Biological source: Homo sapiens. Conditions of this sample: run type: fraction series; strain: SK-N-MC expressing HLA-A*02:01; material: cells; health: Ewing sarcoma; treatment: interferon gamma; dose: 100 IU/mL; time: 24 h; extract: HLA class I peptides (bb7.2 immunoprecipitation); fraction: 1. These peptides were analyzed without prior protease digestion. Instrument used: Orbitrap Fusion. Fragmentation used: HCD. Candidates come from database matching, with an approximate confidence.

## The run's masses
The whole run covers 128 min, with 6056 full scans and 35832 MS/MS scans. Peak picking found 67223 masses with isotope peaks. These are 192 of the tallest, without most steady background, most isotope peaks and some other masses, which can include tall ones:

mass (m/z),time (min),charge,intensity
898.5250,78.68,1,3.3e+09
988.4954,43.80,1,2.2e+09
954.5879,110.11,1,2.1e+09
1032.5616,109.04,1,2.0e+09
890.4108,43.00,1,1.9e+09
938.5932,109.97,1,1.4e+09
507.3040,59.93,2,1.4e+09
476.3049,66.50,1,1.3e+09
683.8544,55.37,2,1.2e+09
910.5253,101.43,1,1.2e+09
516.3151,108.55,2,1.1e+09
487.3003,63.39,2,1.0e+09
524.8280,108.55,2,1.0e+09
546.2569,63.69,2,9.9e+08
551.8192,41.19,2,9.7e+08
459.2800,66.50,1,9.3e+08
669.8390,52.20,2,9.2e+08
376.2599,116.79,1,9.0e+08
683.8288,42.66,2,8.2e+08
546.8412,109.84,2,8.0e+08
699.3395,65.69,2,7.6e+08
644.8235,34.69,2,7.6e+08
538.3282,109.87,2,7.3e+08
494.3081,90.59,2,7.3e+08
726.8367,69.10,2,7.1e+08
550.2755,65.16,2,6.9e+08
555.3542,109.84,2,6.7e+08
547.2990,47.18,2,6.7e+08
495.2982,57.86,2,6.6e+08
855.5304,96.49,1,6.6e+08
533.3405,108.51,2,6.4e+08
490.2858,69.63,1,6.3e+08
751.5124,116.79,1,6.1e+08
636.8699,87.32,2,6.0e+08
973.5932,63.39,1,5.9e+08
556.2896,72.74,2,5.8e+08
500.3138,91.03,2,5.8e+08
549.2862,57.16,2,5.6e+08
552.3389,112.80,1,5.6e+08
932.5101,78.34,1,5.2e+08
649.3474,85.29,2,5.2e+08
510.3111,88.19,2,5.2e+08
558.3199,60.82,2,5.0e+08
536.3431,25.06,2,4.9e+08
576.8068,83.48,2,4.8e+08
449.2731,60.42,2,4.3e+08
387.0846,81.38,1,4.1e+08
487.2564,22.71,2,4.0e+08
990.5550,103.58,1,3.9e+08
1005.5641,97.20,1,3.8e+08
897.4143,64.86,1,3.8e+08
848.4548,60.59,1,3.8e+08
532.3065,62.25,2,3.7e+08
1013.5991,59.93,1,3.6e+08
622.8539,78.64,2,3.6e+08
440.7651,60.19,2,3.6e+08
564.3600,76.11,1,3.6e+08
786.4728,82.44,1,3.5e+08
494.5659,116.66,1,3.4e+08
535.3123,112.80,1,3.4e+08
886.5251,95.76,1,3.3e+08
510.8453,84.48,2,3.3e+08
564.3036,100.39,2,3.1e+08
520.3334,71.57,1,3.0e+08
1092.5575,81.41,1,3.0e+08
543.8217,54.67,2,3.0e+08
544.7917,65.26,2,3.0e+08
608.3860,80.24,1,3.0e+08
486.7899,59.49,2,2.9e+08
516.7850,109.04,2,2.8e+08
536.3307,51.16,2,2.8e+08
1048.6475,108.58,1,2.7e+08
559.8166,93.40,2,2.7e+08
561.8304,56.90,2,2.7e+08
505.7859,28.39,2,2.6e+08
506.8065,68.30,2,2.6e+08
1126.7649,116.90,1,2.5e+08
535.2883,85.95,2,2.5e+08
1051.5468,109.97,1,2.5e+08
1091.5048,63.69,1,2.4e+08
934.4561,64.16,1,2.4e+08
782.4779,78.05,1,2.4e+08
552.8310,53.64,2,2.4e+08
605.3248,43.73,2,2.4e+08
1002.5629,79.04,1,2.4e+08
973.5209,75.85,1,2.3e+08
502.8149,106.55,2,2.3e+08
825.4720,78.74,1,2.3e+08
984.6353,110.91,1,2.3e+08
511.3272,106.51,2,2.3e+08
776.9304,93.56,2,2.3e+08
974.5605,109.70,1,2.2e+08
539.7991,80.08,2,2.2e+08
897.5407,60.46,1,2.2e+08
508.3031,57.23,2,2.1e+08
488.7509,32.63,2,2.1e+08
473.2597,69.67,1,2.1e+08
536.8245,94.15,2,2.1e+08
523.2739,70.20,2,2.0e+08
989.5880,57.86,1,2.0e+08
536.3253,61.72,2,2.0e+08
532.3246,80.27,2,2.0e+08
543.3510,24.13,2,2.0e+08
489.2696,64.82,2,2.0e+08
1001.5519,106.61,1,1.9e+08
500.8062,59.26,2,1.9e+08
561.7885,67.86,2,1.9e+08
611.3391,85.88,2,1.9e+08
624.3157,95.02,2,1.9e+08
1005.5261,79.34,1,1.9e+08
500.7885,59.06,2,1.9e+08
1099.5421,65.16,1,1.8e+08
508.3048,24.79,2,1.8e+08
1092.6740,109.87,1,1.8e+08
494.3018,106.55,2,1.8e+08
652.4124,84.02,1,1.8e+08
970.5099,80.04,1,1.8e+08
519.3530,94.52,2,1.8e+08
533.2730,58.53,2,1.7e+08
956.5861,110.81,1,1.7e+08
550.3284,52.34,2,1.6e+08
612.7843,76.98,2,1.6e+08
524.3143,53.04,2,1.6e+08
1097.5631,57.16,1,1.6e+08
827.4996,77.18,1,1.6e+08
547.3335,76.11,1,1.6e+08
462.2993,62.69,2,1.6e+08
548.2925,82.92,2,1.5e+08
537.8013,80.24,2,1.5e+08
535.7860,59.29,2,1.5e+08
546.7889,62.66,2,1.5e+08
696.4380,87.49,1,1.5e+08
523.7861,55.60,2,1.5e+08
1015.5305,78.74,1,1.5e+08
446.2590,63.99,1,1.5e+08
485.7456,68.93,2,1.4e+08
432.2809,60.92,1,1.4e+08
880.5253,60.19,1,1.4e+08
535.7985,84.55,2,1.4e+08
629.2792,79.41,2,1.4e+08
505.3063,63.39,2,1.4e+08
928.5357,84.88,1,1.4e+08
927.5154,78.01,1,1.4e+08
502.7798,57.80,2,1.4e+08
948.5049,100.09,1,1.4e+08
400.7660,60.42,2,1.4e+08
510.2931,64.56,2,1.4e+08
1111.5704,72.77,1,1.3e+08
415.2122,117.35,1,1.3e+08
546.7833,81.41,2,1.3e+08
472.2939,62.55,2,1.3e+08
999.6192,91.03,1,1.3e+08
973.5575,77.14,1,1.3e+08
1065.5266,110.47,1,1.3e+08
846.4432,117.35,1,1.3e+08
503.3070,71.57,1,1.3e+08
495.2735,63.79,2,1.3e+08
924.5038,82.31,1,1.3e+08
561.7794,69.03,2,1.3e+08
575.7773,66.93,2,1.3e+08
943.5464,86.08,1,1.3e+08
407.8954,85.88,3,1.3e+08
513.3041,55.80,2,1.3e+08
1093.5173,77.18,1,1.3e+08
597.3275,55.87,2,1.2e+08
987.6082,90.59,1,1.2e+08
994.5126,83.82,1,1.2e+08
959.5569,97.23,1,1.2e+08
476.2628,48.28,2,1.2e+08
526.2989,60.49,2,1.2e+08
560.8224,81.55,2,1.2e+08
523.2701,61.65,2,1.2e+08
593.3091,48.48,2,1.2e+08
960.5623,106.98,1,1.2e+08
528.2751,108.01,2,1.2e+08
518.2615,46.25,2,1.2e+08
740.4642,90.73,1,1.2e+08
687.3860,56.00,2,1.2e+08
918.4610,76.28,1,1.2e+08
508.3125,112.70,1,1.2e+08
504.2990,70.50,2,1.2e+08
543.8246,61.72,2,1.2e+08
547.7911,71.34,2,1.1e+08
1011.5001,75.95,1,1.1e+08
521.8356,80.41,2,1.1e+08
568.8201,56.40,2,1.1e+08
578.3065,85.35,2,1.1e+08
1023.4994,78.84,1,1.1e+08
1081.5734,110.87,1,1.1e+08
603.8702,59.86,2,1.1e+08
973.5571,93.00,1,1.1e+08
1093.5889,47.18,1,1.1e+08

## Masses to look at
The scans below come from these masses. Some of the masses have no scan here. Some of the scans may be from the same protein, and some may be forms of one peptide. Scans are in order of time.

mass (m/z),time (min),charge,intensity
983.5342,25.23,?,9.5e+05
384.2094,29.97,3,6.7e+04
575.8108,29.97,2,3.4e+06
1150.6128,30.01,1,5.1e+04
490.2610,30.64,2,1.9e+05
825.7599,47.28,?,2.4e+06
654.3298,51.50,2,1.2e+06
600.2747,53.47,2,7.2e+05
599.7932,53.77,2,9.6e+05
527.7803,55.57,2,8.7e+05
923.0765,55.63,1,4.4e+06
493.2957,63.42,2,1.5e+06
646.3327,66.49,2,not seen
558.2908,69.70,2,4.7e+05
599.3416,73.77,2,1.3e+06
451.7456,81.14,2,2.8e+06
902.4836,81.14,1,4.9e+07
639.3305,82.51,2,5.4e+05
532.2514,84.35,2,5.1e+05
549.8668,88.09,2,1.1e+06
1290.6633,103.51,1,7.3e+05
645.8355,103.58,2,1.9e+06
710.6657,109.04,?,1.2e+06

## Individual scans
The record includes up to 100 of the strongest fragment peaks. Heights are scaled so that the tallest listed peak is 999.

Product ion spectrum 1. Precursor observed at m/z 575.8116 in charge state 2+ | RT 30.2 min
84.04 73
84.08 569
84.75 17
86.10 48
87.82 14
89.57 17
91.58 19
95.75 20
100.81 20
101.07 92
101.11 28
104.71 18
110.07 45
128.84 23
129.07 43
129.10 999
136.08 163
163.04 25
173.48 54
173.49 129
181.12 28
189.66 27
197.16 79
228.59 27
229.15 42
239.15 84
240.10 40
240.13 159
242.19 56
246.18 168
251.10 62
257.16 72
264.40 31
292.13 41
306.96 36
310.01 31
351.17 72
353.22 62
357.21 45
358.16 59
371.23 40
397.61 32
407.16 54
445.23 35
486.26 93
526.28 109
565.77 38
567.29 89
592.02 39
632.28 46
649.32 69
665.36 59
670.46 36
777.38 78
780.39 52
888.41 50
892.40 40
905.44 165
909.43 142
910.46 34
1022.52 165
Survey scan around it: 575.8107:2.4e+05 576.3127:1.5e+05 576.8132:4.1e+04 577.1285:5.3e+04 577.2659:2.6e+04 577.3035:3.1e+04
Match: KLEDYQQKV 99%
Protein: Nuclear pore complex protein Nup160 (NUP160, Q12769)
Fragment matches:
- E-18 immonium, 84.04
- K-17 immonium, 84.08
- L/I immonium, 86.10
- Q immonium, 101.07
- a1, 101.11
- Y immonium, 136.08
- y2-17, 229.15
- b2, 242.19
- y2, 246.18
- b3-18, 353.22
- y3-17, 357.21
- int. LED, 358.16
- b3, 371.23
- int. DYQ, 407.16
- b4, 486.26
- p-17^2+, 567.29
- b5, 649.32
- y5, 665.36
- b6, 777.38
- y6, 780.39
- b7-17, 888.41
- y7-17, 892.40
- b7, 905.44
- y7, 909.43
- y8, 1022.52

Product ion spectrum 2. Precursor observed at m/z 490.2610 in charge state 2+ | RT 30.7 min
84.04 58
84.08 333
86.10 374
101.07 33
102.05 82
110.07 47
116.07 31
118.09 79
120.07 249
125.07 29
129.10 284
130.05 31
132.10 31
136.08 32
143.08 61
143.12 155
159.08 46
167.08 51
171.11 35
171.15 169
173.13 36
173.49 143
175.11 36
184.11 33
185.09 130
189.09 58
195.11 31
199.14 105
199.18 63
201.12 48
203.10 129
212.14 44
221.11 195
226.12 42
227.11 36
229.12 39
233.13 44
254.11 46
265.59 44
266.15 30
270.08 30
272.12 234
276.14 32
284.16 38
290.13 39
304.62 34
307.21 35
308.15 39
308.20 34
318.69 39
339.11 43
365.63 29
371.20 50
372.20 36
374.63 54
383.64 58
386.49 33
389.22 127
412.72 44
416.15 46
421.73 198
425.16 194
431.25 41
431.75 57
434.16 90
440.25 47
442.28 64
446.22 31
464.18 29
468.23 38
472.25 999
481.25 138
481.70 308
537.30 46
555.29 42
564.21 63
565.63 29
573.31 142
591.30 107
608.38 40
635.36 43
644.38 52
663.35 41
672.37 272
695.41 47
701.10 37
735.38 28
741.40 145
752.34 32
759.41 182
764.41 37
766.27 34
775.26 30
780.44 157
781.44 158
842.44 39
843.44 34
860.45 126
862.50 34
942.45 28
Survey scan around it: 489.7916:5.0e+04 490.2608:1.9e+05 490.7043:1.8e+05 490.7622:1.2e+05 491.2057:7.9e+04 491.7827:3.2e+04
Match: KM[Oxidation]LPSVSTT 99%
Protein: Zinc finger MYM-type protein 1 (ZMYM1, Q5SVZ6)
Fragment matches:
- K-17 immonium, 84.08
- L/I immonium, 86.10
- y1-18, 102.05
- y1, 120.07
- y2-18, 203.10
- b2-64, 212.14
- y2, 221.11
- int. PSV-18, 266.15
- b2, 276.14
- int. PSV, 284.16
- y3-18, 290.13
- y3, 308.15
- b7-18^2+, 371.20
- b3-17, 372.20
- b3, 389.22
- b8-18^2+, 421.73
- p-18^2+, 481.25
- b5-18, 555.29
- b5, 573.31
- y6, 591.30
- b6-64, 608.38
- a6, 644.38
- b6, 672.37
- b7-64, 695.41
- b7-18, 741.40
- b7, 759.41
- b8-18, 842.44
- b8, 860.45

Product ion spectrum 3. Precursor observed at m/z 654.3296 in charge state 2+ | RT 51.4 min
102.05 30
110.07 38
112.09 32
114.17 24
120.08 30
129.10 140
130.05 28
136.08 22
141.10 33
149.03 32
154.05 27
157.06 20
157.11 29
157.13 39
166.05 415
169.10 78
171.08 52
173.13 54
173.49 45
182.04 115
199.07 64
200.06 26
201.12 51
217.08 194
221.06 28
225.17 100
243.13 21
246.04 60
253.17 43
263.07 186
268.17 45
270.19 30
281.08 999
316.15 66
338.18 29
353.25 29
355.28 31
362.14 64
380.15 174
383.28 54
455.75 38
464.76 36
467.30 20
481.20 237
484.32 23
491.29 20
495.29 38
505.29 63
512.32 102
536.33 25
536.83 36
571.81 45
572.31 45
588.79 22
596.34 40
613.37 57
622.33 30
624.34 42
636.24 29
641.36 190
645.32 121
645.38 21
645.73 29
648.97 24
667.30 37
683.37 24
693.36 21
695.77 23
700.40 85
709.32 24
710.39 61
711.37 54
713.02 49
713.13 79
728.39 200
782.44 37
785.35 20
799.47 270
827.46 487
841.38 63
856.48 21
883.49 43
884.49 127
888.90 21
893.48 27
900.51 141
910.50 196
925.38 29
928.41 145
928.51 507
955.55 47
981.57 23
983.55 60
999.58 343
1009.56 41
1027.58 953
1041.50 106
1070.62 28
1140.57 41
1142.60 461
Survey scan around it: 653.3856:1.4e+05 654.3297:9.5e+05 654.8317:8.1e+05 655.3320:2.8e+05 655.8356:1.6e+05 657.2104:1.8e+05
Match: RLIEESVTVDM[Oxidation] 99%
Protein: Nuclear pore complex protein Nup160 (NUP160, Q12769)
Fragment matches:
- E immonium, 102.05
- R-17 immonium, 112.09
- y1, 166.05
- int. VT-28, 173.13
- int. VT, 201.12
- y2-64, 217.08
- int. IE, 243.13
- b2-17, 253.17
- y2-18, 263.07
- b2, 270.19
- y2, 281.08
- y3-64, 316.15
- a3, 355.28
- y3-18, 362.14
- y3, 380.15
- b3, 383.28
- b8-18^2+, 455.75
- b8^2+, 464.76
- y4, 481.20
- a4, 484.32
- b4-17, 495.29
- b9-18^2+, 505.29
- b4, 512.32
- b10^2+, 571.81
- b10^2+ M+1, 572.31
- a5, 613.37
- p-64^2+, 622.33
- b5-17, 624.34
- b5, 641.36
- p-18^2+, 645.32
- y6, 667.30
- a6, 700.40
- b6-18, 710.39
- b6-17, 711.37
- b6, 728.39
- a7, 799.47
- b7, 827.46
- a8, 900.51
- b8-18, 910.50
- y8, 925.38
- b8, 928.51
- a9, 999.58
- b9-18, 1009.56
- b9, 1027.58
- b10, 1142.60

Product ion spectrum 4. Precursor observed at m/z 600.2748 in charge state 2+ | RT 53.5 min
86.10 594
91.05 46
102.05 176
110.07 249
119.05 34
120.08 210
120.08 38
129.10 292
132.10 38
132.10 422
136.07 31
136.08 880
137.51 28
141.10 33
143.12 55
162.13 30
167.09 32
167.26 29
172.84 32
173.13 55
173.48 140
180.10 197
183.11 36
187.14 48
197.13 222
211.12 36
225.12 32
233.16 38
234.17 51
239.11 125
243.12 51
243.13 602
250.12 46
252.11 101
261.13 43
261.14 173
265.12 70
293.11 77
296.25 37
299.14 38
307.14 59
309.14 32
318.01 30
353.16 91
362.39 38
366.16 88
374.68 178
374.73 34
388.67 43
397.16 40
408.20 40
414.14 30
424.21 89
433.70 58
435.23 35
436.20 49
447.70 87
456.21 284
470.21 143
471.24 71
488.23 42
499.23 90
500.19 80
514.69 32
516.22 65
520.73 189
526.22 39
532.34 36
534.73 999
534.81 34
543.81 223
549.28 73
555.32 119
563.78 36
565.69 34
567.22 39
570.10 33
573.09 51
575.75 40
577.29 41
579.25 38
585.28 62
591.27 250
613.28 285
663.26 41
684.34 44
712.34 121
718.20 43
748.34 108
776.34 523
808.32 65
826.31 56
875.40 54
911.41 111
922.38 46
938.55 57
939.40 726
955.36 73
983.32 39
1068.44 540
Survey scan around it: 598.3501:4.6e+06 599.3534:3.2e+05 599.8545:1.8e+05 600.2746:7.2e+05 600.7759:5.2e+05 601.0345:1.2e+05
Match: LM[Oxidation]THNYYEL 99%
Protein: Nuclear pore complex protein Nup160 (NUP160, Q12769)
Fragment matches:
- L/I immonium, 86.10
- E immonium, 102.05
- H immonium, 110.07
- y1, 132.10
- Y immonium, 136.08
- b2-64, 197.13
- int. TH-28, 211.12
- int. TH, 239.11
- y2-18, 243.13
- b4^2+, 250.12
- int. HN, 252.11
- b2, 261.13
- y2, 261.14
- int. YE-28, 265.12
- int. YE, 293.11
- b5^2+, 307.14
- int. THN, 353.16
- b6^2+, 388.67
- y3, 424.21
- b4-64, 435.23
- b7^2+, 470.21
- a4, 471.24
- b4, 499.23
- int. M[Oxidation]THN, 500.19
- int. THNY, 516.22
- b8-17^2+, 526.22
- b8^2+, 534.73
- b5-64, 549.28
- a5, 585.28
- p-18^2+, 591.27
- b5, 613.28
- b6-64, 712.34
- a6, 748.34
- b6, 776.34
- b7-64, 875.40
- a7, 911.41
- b7-17, 922.38
- b7, 939.40
- b8, 1068.44

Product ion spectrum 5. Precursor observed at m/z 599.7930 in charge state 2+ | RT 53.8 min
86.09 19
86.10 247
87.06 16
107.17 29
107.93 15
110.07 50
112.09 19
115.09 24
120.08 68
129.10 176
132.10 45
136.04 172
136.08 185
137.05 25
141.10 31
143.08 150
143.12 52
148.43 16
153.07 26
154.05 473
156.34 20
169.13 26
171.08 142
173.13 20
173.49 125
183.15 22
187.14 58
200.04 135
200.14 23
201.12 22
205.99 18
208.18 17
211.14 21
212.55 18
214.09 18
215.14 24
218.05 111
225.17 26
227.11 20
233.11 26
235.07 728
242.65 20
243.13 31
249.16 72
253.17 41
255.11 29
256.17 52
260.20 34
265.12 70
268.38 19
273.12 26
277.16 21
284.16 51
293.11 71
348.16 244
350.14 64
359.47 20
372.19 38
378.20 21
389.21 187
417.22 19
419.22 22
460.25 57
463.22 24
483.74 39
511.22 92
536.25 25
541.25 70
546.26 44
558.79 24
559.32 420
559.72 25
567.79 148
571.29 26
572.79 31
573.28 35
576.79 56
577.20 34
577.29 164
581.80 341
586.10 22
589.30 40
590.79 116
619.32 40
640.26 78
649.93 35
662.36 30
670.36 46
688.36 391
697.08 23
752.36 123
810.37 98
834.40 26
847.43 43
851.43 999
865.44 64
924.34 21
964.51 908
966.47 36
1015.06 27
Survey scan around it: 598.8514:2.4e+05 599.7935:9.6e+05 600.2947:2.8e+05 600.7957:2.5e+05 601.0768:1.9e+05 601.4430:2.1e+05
Match: SM[Oxidation]IYEGIRDV 99%
Protein: Serine hydrolase BPHL (BPHL, Q86WA6)
Fragment matches:
- L/I immonium, 86.10
- R-17 immonium, 112.09
- Y immonium, 136.08
- b2-64, 171.08
- y2, 233.11
- b2, 235.07
- int. IY-28, 249.16
- int. YE-28, 265.12
- int. IY, 277.16
- b3-64, 284.16
- int. YE, 293.11
- b3, 348.16
- int. YEG, 350.14
- y3-17, 372.19
- y3, 389.21
- int. IYEG, 463.22
- b8^2+, 483.74
- b4, 511.22
- b9^2+, 541.25
- y5, 559.32
- p-64^2+, 567.79
- p-18^2+, 590.79
- b5, 640.26
- y6-18, 670.36
- y6, 688.36
- b7, 810.37
- y7-17, 834.40
- y7, 851.43
- y8, 964.51
- b8, 966.47

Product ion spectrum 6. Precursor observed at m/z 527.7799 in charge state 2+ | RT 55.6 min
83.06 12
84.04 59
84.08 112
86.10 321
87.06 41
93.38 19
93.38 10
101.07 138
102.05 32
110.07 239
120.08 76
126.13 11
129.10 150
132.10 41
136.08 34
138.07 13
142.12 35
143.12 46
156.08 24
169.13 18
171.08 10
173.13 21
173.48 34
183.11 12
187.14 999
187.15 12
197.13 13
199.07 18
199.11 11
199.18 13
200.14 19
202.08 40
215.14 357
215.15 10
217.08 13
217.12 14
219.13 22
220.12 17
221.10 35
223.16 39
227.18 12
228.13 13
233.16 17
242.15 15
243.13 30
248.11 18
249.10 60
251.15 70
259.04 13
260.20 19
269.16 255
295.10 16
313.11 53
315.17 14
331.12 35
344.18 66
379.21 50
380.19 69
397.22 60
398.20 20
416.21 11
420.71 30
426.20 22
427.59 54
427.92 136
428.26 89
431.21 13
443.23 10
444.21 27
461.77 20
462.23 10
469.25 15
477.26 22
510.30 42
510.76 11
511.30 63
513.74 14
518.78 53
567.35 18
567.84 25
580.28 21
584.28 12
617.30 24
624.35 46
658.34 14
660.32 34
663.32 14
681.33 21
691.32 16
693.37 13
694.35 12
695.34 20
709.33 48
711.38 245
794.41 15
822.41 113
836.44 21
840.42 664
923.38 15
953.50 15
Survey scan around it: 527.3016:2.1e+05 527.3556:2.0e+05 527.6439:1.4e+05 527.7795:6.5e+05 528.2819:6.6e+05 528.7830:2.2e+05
Match: TLESNLQHL 99%
Protein: Nuclear pore complex protein Nup160 (NUP160, Q12769)
Fragment matches:
- E-18 immonium, 84.04
- L/I immonium, 86.10
- N immonium, 87.06
- Q immonium, 101.07
- E immonium, 102.05
- H immonium, 110.07
- y1, 132.10
- a2, 187.14
- b2-18, 197.13
- int. ES-18, 199.07
- int. NL-28, 200.14
- int. SN, 202.08
- b2, 215.14
- int. ES, 217.08
- int. NL, 228.13
- int. LQ, 242.15
- int. LE, 243.13
- y2-18, 251.15
- y2, 269.16
- int. ESN-18, 313.11
- int. SNL, 315.17
- int. ESN, 331.12
- b3, 344.18
- y3-18, 379.21
- y3-17, 380.19
- y3, 397.22
- y7^2+, 420.71
- b4, 431.21
- int. SNLQ, 443.23
- int. LESN, 444.21
- b8^2+, 462.23
- y8^2+, 477.26
- y4, 510.30
- p-18^2+, 518.78
- y5, 624.35
- b6, 658.34
- y6-18, 693.37
- y6-17, 694.35
- y6, 711.38
- y7-18, 822.41
- y7, 840.42
- y8, 953.50

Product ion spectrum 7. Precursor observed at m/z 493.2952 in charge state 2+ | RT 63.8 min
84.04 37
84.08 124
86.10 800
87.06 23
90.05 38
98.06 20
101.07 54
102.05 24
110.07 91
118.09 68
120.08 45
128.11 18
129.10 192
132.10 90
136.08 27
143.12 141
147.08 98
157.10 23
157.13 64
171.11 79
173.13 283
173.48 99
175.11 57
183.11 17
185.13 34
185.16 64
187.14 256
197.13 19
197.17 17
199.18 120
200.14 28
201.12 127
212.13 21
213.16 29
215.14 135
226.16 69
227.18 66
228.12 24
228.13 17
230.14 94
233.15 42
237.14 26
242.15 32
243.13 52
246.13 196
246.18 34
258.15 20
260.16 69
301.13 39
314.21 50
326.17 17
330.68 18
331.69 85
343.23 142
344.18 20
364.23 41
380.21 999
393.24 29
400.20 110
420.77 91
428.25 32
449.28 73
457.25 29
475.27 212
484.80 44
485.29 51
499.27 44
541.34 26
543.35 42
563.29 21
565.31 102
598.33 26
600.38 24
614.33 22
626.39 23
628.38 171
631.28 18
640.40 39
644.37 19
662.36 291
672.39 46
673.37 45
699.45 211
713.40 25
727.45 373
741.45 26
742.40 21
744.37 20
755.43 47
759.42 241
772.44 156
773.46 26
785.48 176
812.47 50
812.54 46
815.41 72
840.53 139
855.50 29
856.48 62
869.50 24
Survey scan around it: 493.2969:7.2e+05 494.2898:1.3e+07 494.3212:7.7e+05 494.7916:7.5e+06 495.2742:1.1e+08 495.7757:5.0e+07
Match: not identified
Some peaks fit a peptide that may have been co-isolated: TLVYHVVGV (2+, m/z 493.79): y1 118.09, y2 175.11, b2 215.14, b3 314.21, b5 614.33, y6 673.37, b6 713.40, y7 772.44, b7 812.47

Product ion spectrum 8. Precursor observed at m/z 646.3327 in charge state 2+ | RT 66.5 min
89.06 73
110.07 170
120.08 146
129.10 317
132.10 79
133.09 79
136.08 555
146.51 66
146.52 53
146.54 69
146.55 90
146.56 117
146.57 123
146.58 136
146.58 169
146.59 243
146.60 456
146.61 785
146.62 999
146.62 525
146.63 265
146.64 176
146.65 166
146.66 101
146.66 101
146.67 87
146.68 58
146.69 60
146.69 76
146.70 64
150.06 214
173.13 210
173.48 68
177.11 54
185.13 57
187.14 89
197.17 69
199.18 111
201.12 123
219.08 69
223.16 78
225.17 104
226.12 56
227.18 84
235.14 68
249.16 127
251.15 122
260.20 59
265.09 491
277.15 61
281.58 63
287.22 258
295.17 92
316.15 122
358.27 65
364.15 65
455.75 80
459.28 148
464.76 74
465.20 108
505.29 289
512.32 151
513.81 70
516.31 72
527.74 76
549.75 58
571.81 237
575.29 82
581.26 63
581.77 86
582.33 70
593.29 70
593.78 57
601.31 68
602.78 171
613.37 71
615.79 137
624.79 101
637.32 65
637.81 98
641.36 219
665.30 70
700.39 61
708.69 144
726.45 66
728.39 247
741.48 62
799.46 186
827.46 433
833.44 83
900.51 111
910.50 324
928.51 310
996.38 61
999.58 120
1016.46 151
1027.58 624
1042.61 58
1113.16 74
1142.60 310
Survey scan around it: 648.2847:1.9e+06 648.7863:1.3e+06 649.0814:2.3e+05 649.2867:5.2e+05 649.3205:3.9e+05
Relative to scan 3, the neutral mass is about 15.99 Da lighter. The peaks in common include that scan's b5, b6, b7, b8, b8^2+, b9, b10 and b10^2+. Moved by the same mass: scan 3's y1 to 150.06, y2 to 265.09, y3 to 364.15, y4 to 465.20.
Match: RLIEESVTVDM 99%
Protein: Nuclear pore complex protein Nup160 (NUP160, Q12769)
Fragment matches:
- y1, 150.06
- y2, 265.09
- int. ESV, 316.15
- y3, 364.15
- b8-18^2+, 455.75
- b8^2+, 464.76
- y4, 465.20
- b9-18^2+, 505.29
- b4, 512.32
- b10^2+, 571.81
- a5, 613.37
- p-17^2+, 637.81
- b5, 641.36
- a6, 700.39
- b6, 728.39
- a7, 799.46
- b7, 827.46
- a8, 900.51
- b8-18, 910.50
- b8, 928.51
- a9, 999.58
- b9, 1027.58
- b10, 1142.60

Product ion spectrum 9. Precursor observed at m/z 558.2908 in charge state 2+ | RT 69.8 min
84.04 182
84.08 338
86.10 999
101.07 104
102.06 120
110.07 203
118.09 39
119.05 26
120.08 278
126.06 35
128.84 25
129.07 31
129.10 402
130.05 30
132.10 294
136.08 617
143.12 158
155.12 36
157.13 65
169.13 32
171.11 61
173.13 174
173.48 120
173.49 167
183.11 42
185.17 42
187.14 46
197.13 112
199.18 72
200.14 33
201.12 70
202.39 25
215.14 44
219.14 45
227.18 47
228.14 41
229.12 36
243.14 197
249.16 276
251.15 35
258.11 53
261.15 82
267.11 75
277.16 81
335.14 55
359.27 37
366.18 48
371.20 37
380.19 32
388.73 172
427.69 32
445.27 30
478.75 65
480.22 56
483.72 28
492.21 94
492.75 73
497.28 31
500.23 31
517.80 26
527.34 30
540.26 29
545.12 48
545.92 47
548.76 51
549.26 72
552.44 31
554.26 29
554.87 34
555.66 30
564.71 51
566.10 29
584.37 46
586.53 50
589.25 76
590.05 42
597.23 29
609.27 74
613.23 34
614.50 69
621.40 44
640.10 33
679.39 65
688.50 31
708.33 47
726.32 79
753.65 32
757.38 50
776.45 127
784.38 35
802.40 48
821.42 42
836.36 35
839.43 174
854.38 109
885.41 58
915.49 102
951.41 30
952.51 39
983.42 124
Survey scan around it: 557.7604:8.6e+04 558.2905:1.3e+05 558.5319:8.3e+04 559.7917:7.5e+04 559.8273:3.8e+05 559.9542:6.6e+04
Match: no reliable match

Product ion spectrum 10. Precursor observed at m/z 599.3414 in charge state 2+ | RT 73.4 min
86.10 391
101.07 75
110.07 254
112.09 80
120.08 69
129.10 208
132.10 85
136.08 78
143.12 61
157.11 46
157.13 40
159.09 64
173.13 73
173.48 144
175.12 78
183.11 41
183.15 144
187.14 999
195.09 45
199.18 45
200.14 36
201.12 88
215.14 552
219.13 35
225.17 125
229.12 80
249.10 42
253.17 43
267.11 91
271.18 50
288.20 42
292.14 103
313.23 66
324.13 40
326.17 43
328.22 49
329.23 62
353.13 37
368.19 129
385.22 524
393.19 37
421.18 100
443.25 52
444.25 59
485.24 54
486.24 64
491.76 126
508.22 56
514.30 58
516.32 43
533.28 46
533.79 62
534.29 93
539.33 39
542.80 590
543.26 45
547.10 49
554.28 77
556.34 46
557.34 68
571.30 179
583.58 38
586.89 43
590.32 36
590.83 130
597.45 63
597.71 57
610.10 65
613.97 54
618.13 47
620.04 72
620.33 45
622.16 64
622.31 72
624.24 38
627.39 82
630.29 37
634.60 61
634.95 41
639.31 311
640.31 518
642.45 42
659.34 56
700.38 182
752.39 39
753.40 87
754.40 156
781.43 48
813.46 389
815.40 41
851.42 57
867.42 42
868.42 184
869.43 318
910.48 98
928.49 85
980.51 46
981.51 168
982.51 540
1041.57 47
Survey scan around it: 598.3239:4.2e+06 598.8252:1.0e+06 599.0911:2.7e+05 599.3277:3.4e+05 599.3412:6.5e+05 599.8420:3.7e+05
Match: RLDWPIERL 99%
Protein: SH3KBP1-binding protein 1 (SHKBP1, Q8TBC3)
Fragment matches:
- L/I immonium, 86.10
- R-17 immonium, 112.09
- y1, 132.10
- W immonium, 159.09
- b2-17, 253.17
- y2-17, 271.18
- y2, 288.20
- b5-17^2+, 326.17
- b3-17, 368.19
- b3, 385.22
- b8^2+, 533.79
- b4-17, 554.28
- b4, 571.30
- p-17^2+, 590.83
- y5, 627.39
- b6, 781.43
- y6, 813.46
- b7, 910.48
- y7, 928.49
- y8, 1041.57
Another precursor seems to contribute: TLIDLPGHESL (2+, m/z 597.82): b2 215.14, y2 219.13, b3 328.22, b4 443.25, y4 485.24, b5 556.34, y6 639.31, y7 752.39, y8 867.42

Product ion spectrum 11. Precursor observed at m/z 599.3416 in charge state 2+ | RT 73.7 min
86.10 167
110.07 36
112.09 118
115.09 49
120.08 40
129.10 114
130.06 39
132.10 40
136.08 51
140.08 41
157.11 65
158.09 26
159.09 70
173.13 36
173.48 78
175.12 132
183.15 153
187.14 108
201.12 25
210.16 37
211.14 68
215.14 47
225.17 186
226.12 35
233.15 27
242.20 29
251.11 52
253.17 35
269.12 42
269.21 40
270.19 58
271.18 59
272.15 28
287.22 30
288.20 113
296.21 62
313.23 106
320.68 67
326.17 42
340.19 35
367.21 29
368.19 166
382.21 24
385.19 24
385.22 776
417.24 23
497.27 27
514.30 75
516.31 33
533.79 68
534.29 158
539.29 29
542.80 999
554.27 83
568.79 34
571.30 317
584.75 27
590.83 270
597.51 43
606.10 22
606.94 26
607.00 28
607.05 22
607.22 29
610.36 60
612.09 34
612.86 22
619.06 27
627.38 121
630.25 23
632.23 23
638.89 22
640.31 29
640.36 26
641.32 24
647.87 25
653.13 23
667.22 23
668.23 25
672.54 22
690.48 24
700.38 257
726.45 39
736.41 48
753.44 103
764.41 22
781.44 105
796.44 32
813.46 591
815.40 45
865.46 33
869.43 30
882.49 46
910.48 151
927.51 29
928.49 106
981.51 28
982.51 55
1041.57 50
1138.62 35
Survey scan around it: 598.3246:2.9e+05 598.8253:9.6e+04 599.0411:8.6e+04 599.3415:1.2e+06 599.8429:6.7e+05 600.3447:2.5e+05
Same precursor as scan 10 and at about the same time. The peaks in common include scan 10's b7, b8^2+, y1, y2, y5, y6, y7 and y8.
Match: RLDWPIERL 99%
Protein: SH3KBP1-binding protein 1 (SHKBP1, Q8TBC3)
Fragment matches:
- L/I immonium, 86.10
- R-17 immonium, 112.09
- y1, 132.10
- W immonium, 159.09
- int. PI-28, 183.15
- int. PI, 211.14
- a2, 242.20
- b2-17, 253.17
- b2, 270.19
- y2-17, 271.18
- y2, 288.20
- int. PIE, 340.19
- b3-18, 367.21
- b3-17, 368.19
- b3, 385.22
- y3, 417.24
- b8^2+, 533.79
- b4-17, 554.27
- b4, 571.30
- p-17^2+, 590.83
- y5-17, 610.36
- y5, 627.38
- a6, 753.44
- b6-17, 764.41
- b6, 781.44
- y6-17, 796.44
- y6, 813.46
- a7, 882.49
- b7, 910.48
- y7, 928.49
- y8, 1041.57

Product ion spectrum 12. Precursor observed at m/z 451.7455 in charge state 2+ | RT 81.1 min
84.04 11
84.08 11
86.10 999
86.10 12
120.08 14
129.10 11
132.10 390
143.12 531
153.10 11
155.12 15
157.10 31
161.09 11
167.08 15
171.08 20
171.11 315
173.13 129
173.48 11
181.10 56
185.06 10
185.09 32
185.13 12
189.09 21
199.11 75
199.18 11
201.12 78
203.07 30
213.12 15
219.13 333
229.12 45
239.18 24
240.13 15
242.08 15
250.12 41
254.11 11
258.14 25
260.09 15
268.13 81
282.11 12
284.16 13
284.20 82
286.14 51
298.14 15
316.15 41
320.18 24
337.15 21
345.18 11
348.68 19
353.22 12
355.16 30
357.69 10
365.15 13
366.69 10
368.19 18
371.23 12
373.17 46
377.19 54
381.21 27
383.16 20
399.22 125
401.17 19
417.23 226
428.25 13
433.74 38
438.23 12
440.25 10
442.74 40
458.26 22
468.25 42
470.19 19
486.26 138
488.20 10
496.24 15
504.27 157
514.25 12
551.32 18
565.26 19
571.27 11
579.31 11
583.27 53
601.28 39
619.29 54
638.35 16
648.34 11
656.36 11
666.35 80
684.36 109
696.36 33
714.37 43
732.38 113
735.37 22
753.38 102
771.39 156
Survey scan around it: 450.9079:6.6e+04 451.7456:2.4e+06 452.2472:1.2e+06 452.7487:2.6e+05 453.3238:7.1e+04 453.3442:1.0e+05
Match: GLLDSPTSI 99%
Protein: mRNA decay activator protein ZFP36L1 (ZFP36L1, Q07352)
Fragment matches:
- L/I immonium, 86.10
- y1, 132.10
- a2, 143.12
- b2-18, 153.10
- int. SP-28, 157.10
- int. TS-28, 161.09
- int. SP-18, 167.08
- int. TS-18, 171.08
- b2, 171.11
- int. PT-18, 181.10
- int. DS-18, 185.06
- int. SP, 185.09
- int. TS, 189.09
- int. PT, 199.11
- y2-18, 201.12
- int. DS, 203.07
- y2, 219.13
- int. LD, 229.12
- int. SPT-18, 268.13
- b3, 284.20
- int. SPT, 286.14
- int. LDS-18, 298.14
- int. LDS, 316.15
- y3, 320.18
- a4, 371.23
- int. SPTS, 373.17
- b4-18, 381.21
- b4, 399.22
- int. DSPT, 401.17
- y4, 417.23
- p-18^2+, 442.74
- a5, 458.26
- b5-18, 468.25
- b5, 486.26
- y5, 504.27
- y6-18, 601.28
- y6, 619.29
- a7, 656.36
- b7-18, 666.35
- b7, 684.36
- y7-18, 714.37
- y7, 732.38
- b8-18, 753.38
- b8, 771.39

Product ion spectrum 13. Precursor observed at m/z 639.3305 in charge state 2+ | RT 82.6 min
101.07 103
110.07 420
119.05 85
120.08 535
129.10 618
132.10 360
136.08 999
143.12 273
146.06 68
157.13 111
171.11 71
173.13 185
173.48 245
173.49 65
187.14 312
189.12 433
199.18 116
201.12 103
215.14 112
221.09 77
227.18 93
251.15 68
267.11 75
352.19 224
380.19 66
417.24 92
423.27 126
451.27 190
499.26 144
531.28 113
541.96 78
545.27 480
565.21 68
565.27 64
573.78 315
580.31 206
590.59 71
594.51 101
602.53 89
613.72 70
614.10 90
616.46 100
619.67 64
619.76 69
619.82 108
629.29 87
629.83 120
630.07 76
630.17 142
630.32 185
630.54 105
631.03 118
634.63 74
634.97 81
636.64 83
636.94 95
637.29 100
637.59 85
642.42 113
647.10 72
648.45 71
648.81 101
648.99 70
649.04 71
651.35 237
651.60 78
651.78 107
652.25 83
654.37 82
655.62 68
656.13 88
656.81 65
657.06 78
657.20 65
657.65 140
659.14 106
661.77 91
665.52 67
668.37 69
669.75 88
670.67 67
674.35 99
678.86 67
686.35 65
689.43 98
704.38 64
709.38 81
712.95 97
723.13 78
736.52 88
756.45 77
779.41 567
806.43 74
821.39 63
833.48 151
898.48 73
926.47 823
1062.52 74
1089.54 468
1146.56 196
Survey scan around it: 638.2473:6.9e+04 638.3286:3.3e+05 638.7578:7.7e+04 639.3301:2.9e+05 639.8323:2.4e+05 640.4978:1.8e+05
Match: SLLHEAQFYGL 99%
Protein: SH3KBP1-binding protein 1 (SHKBP1, Q8TBC3)
Fragment matches:
- Q immonium, 101.07
- H immonium, 110.07
- F immonium, 120.08
- y1, 132.10
- Y immonium, 136.08
- y2-18, 171.11
- a2, 173.13
- y2, 189.12
- int. LL-28, 199.18
- b2, 201.12
- int. YG, 221.09
- int. LL, 227.18
- int. LH, 251.15
- int. HE, 267.11
- y3, 352.19
- int. LHE, 380.19
- a4, 423.27
- b4, 451.27
- y4, 499.26
- b9^2+, 545.27
- b10-17^2+, 565.27
- b10^2+, 573.78
- b5, 580.31
- p-18^2+, 630.32
- b6, 651.35
- b7, 779.41
- a8, 898.48
- b8, 926.47
- b9, 1089.54
- b10, 1146.56

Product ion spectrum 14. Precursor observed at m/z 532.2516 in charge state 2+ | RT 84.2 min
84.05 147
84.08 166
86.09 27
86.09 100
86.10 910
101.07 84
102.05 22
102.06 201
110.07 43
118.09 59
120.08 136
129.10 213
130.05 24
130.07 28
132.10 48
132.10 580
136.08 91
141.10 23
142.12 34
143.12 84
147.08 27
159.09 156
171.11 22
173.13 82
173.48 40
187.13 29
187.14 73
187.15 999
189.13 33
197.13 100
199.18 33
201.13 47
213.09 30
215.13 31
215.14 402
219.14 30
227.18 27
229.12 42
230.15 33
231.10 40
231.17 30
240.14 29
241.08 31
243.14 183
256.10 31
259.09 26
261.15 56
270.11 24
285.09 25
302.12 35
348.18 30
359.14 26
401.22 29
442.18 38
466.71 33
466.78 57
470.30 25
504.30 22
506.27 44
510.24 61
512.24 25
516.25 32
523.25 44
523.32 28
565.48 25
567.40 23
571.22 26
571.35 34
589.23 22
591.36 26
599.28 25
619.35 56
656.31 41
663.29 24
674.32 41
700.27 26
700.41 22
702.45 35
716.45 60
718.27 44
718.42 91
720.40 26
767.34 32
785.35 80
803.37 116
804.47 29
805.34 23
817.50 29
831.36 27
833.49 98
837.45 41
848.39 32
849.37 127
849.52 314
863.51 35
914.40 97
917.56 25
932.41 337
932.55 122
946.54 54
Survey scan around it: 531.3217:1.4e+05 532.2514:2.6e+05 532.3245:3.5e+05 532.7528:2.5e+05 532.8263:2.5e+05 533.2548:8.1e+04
Match: TIWDGTEEI 99%
Protein: Zinc finger MYM-type protein 1 (ZMYM1, Q5SVZ6)
Fragment matches:
- E-18 immonium, 84.05
- L/I immonium, 86.10
- E immonium, 102.06
- y1, 132.10
- W immonium, 159.09
- a2, 187.15
- b2-18, 197.13
- int. TE-18, 213.09
- b2, 215.14
- int. TE, 231.10
- int. EE-18, 241.08
- y2-18, 243.14
- int. EE, 259.09
- y2, 261.15
- int. WD, 302.12
- int. WDG, 359.14
- b3, 401.22
- b4, 516.25
- p-18^2+, 523.25
- b6-18, 656.31
- y6, 663.29
- b6, 674.32
- b7-18, 785.35
- b7, 803.37
- y7-18, 831.36
- y7, 849.37
- b8-18, 914.40
- b8, 932.41

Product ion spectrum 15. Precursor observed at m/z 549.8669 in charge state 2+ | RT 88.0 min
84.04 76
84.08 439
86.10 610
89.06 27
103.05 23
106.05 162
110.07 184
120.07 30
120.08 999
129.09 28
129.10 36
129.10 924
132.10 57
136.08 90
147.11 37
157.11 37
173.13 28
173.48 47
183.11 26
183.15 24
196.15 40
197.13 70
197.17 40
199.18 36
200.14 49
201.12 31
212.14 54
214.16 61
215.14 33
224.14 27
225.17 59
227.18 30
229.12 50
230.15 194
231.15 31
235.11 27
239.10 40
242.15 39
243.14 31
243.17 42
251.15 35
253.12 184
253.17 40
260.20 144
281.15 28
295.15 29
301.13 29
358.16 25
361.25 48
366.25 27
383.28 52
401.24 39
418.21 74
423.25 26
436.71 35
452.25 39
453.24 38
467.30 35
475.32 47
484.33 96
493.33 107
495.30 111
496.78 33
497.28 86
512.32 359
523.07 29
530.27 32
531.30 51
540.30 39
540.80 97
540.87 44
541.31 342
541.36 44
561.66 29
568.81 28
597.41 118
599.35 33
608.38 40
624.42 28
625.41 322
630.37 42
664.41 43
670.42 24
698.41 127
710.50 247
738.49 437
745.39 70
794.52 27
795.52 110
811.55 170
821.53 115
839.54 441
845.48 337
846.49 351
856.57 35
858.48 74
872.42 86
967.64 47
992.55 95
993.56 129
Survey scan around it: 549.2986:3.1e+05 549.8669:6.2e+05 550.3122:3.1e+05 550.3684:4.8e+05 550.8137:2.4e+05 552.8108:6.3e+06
Match: RLLELLTKL 99%
Protein: Myeloid differentiation primary response protein MyD88 (MYD88, Q99836)
Fragment matches:
- E-18 immonium, 84.04
- K-17 immonium, 84.08
- L/I immonium, 86.10
- y1, 132.10
- y2-17, 243.17
- b2-17, 253.17
- y2, 260.20
- y3, 361.25
- b3-17, 366.25
- b3, 383.28
- b8-18^2+, 475.32
- b8^2+, 484.33
- b4-17, 495.30
- b4, 512.32
- p-18^2+, 540.87
- p-17^2+, 541.36
- a5, 597.41
- b5-17, 608.38
- b5, 625.41
- a6, 710.50
- b6, 738.49
- a7, 811.55
- b7-18, 821.53
- b7, 839.54
- b8, 967.64
Another precursor seems to contribute: QLLDVIHYV (2+, m/z 550.31): b2 242.15, y2 281.15, y3 418.21, y4 531.30, y5 630.37, y6 745.39, y7 858.48

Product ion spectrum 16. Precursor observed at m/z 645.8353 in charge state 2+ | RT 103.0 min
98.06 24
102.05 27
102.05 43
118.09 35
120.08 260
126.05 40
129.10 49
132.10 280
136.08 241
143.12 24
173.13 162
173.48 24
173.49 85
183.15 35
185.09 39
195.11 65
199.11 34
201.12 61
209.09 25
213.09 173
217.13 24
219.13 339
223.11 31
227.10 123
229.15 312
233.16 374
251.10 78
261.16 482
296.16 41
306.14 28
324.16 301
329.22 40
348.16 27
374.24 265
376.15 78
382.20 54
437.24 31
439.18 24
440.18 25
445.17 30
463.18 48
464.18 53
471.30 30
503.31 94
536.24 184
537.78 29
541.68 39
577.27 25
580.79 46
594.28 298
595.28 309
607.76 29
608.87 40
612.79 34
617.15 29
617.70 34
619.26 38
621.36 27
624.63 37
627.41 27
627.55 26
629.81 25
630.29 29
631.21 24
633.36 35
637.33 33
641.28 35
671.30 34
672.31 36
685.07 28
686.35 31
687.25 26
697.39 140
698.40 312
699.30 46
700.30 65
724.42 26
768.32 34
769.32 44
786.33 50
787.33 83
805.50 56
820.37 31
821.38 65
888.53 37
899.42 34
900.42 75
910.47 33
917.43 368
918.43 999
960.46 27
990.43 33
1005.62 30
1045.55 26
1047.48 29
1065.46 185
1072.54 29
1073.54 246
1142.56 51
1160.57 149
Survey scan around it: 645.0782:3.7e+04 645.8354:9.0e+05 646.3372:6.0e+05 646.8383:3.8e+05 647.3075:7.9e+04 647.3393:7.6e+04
Match: FLLPPEPDYSL 99%
Protein: Interferon regulatory factor 9 (IRF9, Q00978)
Fragment matches:
- E immonium, 102.05
- F immonium, 120.08
- y1, 132.10
- Y immonium, 136.08
- y2-18, 201.12
- y2, 219.13
- a2, 233.16
- b2, 261.16
- int. PPE-18, 306.14
- int. PPE, 324.16
- b3, 374.24
- int. PDY, 376.15
- y3, 382.20
- int. LPPE, 437.24
- int. PEPD, 439.18
- int. PDYS, 463.18
- b4, 471.30
- int. PPEPD, 536.24
- y5, 594.28
- b6, 697.39
- int. PPEPDY, 699.30
- y7, 820.37
- y8-18, 899.42
- y8, 917.43
- b9, 1072.54

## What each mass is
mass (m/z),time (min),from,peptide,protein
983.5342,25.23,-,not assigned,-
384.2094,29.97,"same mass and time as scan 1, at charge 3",KLEDYQQKV,NUP160
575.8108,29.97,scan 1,KLEDYQQKV,NUP160
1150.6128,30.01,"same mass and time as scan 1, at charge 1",KLEDYQQKV,NUP160
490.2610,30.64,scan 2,KM[Oxidation]LPSVSTT,ZMYM1
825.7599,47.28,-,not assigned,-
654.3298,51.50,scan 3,RLIEESVTVDM[Oxidation],NUP160
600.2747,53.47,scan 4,LM[Oxidation]THNYYEL,NUP160
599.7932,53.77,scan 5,SM[Oxidation]IYEGIRDV,BPHL
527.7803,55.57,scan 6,TLESNLQHL,NUP160
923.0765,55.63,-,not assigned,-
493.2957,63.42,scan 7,not assigned,-
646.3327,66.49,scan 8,RLIEESVTVDM,NUP160
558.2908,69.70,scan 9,not assigned,-
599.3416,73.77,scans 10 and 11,RLDWPIERL,SHKBP1
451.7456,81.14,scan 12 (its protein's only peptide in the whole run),GLLDSPTSI,ZFP36L1 (rests on one peptide)
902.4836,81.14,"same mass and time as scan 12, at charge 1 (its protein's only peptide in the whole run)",GLLDSPTSI,ZFP36L1 (rests on one peptide)
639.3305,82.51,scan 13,SLLHEAQFYGL,SHKBP1
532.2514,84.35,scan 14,TIWDGTEEI,ZMYM1
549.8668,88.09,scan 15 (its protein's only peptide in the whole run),RLLELLTKL,MYD88 (rests on one peptide)
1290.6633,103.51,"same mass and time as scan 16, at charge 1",FLLPPEPDYSL,IRF9
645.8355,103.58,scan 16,FLLPPEPDYSL,IRF9
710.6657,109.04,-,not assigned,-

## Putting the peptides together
- Scans 1, 3, 4, 6 and 8: 4 peptides of Nuclear pore complex protein Nup160 (NUP160, Q12769). These scans cover residues 611-621, 791-799, 1075-1083 and 1415-1423 of its 1436 residues.
- Scans 2 and 14: 2 peptides of Zinc finger MYM-type protein 1 (ZMYM1, Q5SVZ6). These scans cover residues 75-83 and 911-919 of its 1142 residues.
- Scans 10, 11 and 13: 2 peptides of SH3KBP1-binding protein 1 (SHKBP1, Q8TBC3). These scans cover residues 93-103 and 233-241 of its 707 residues.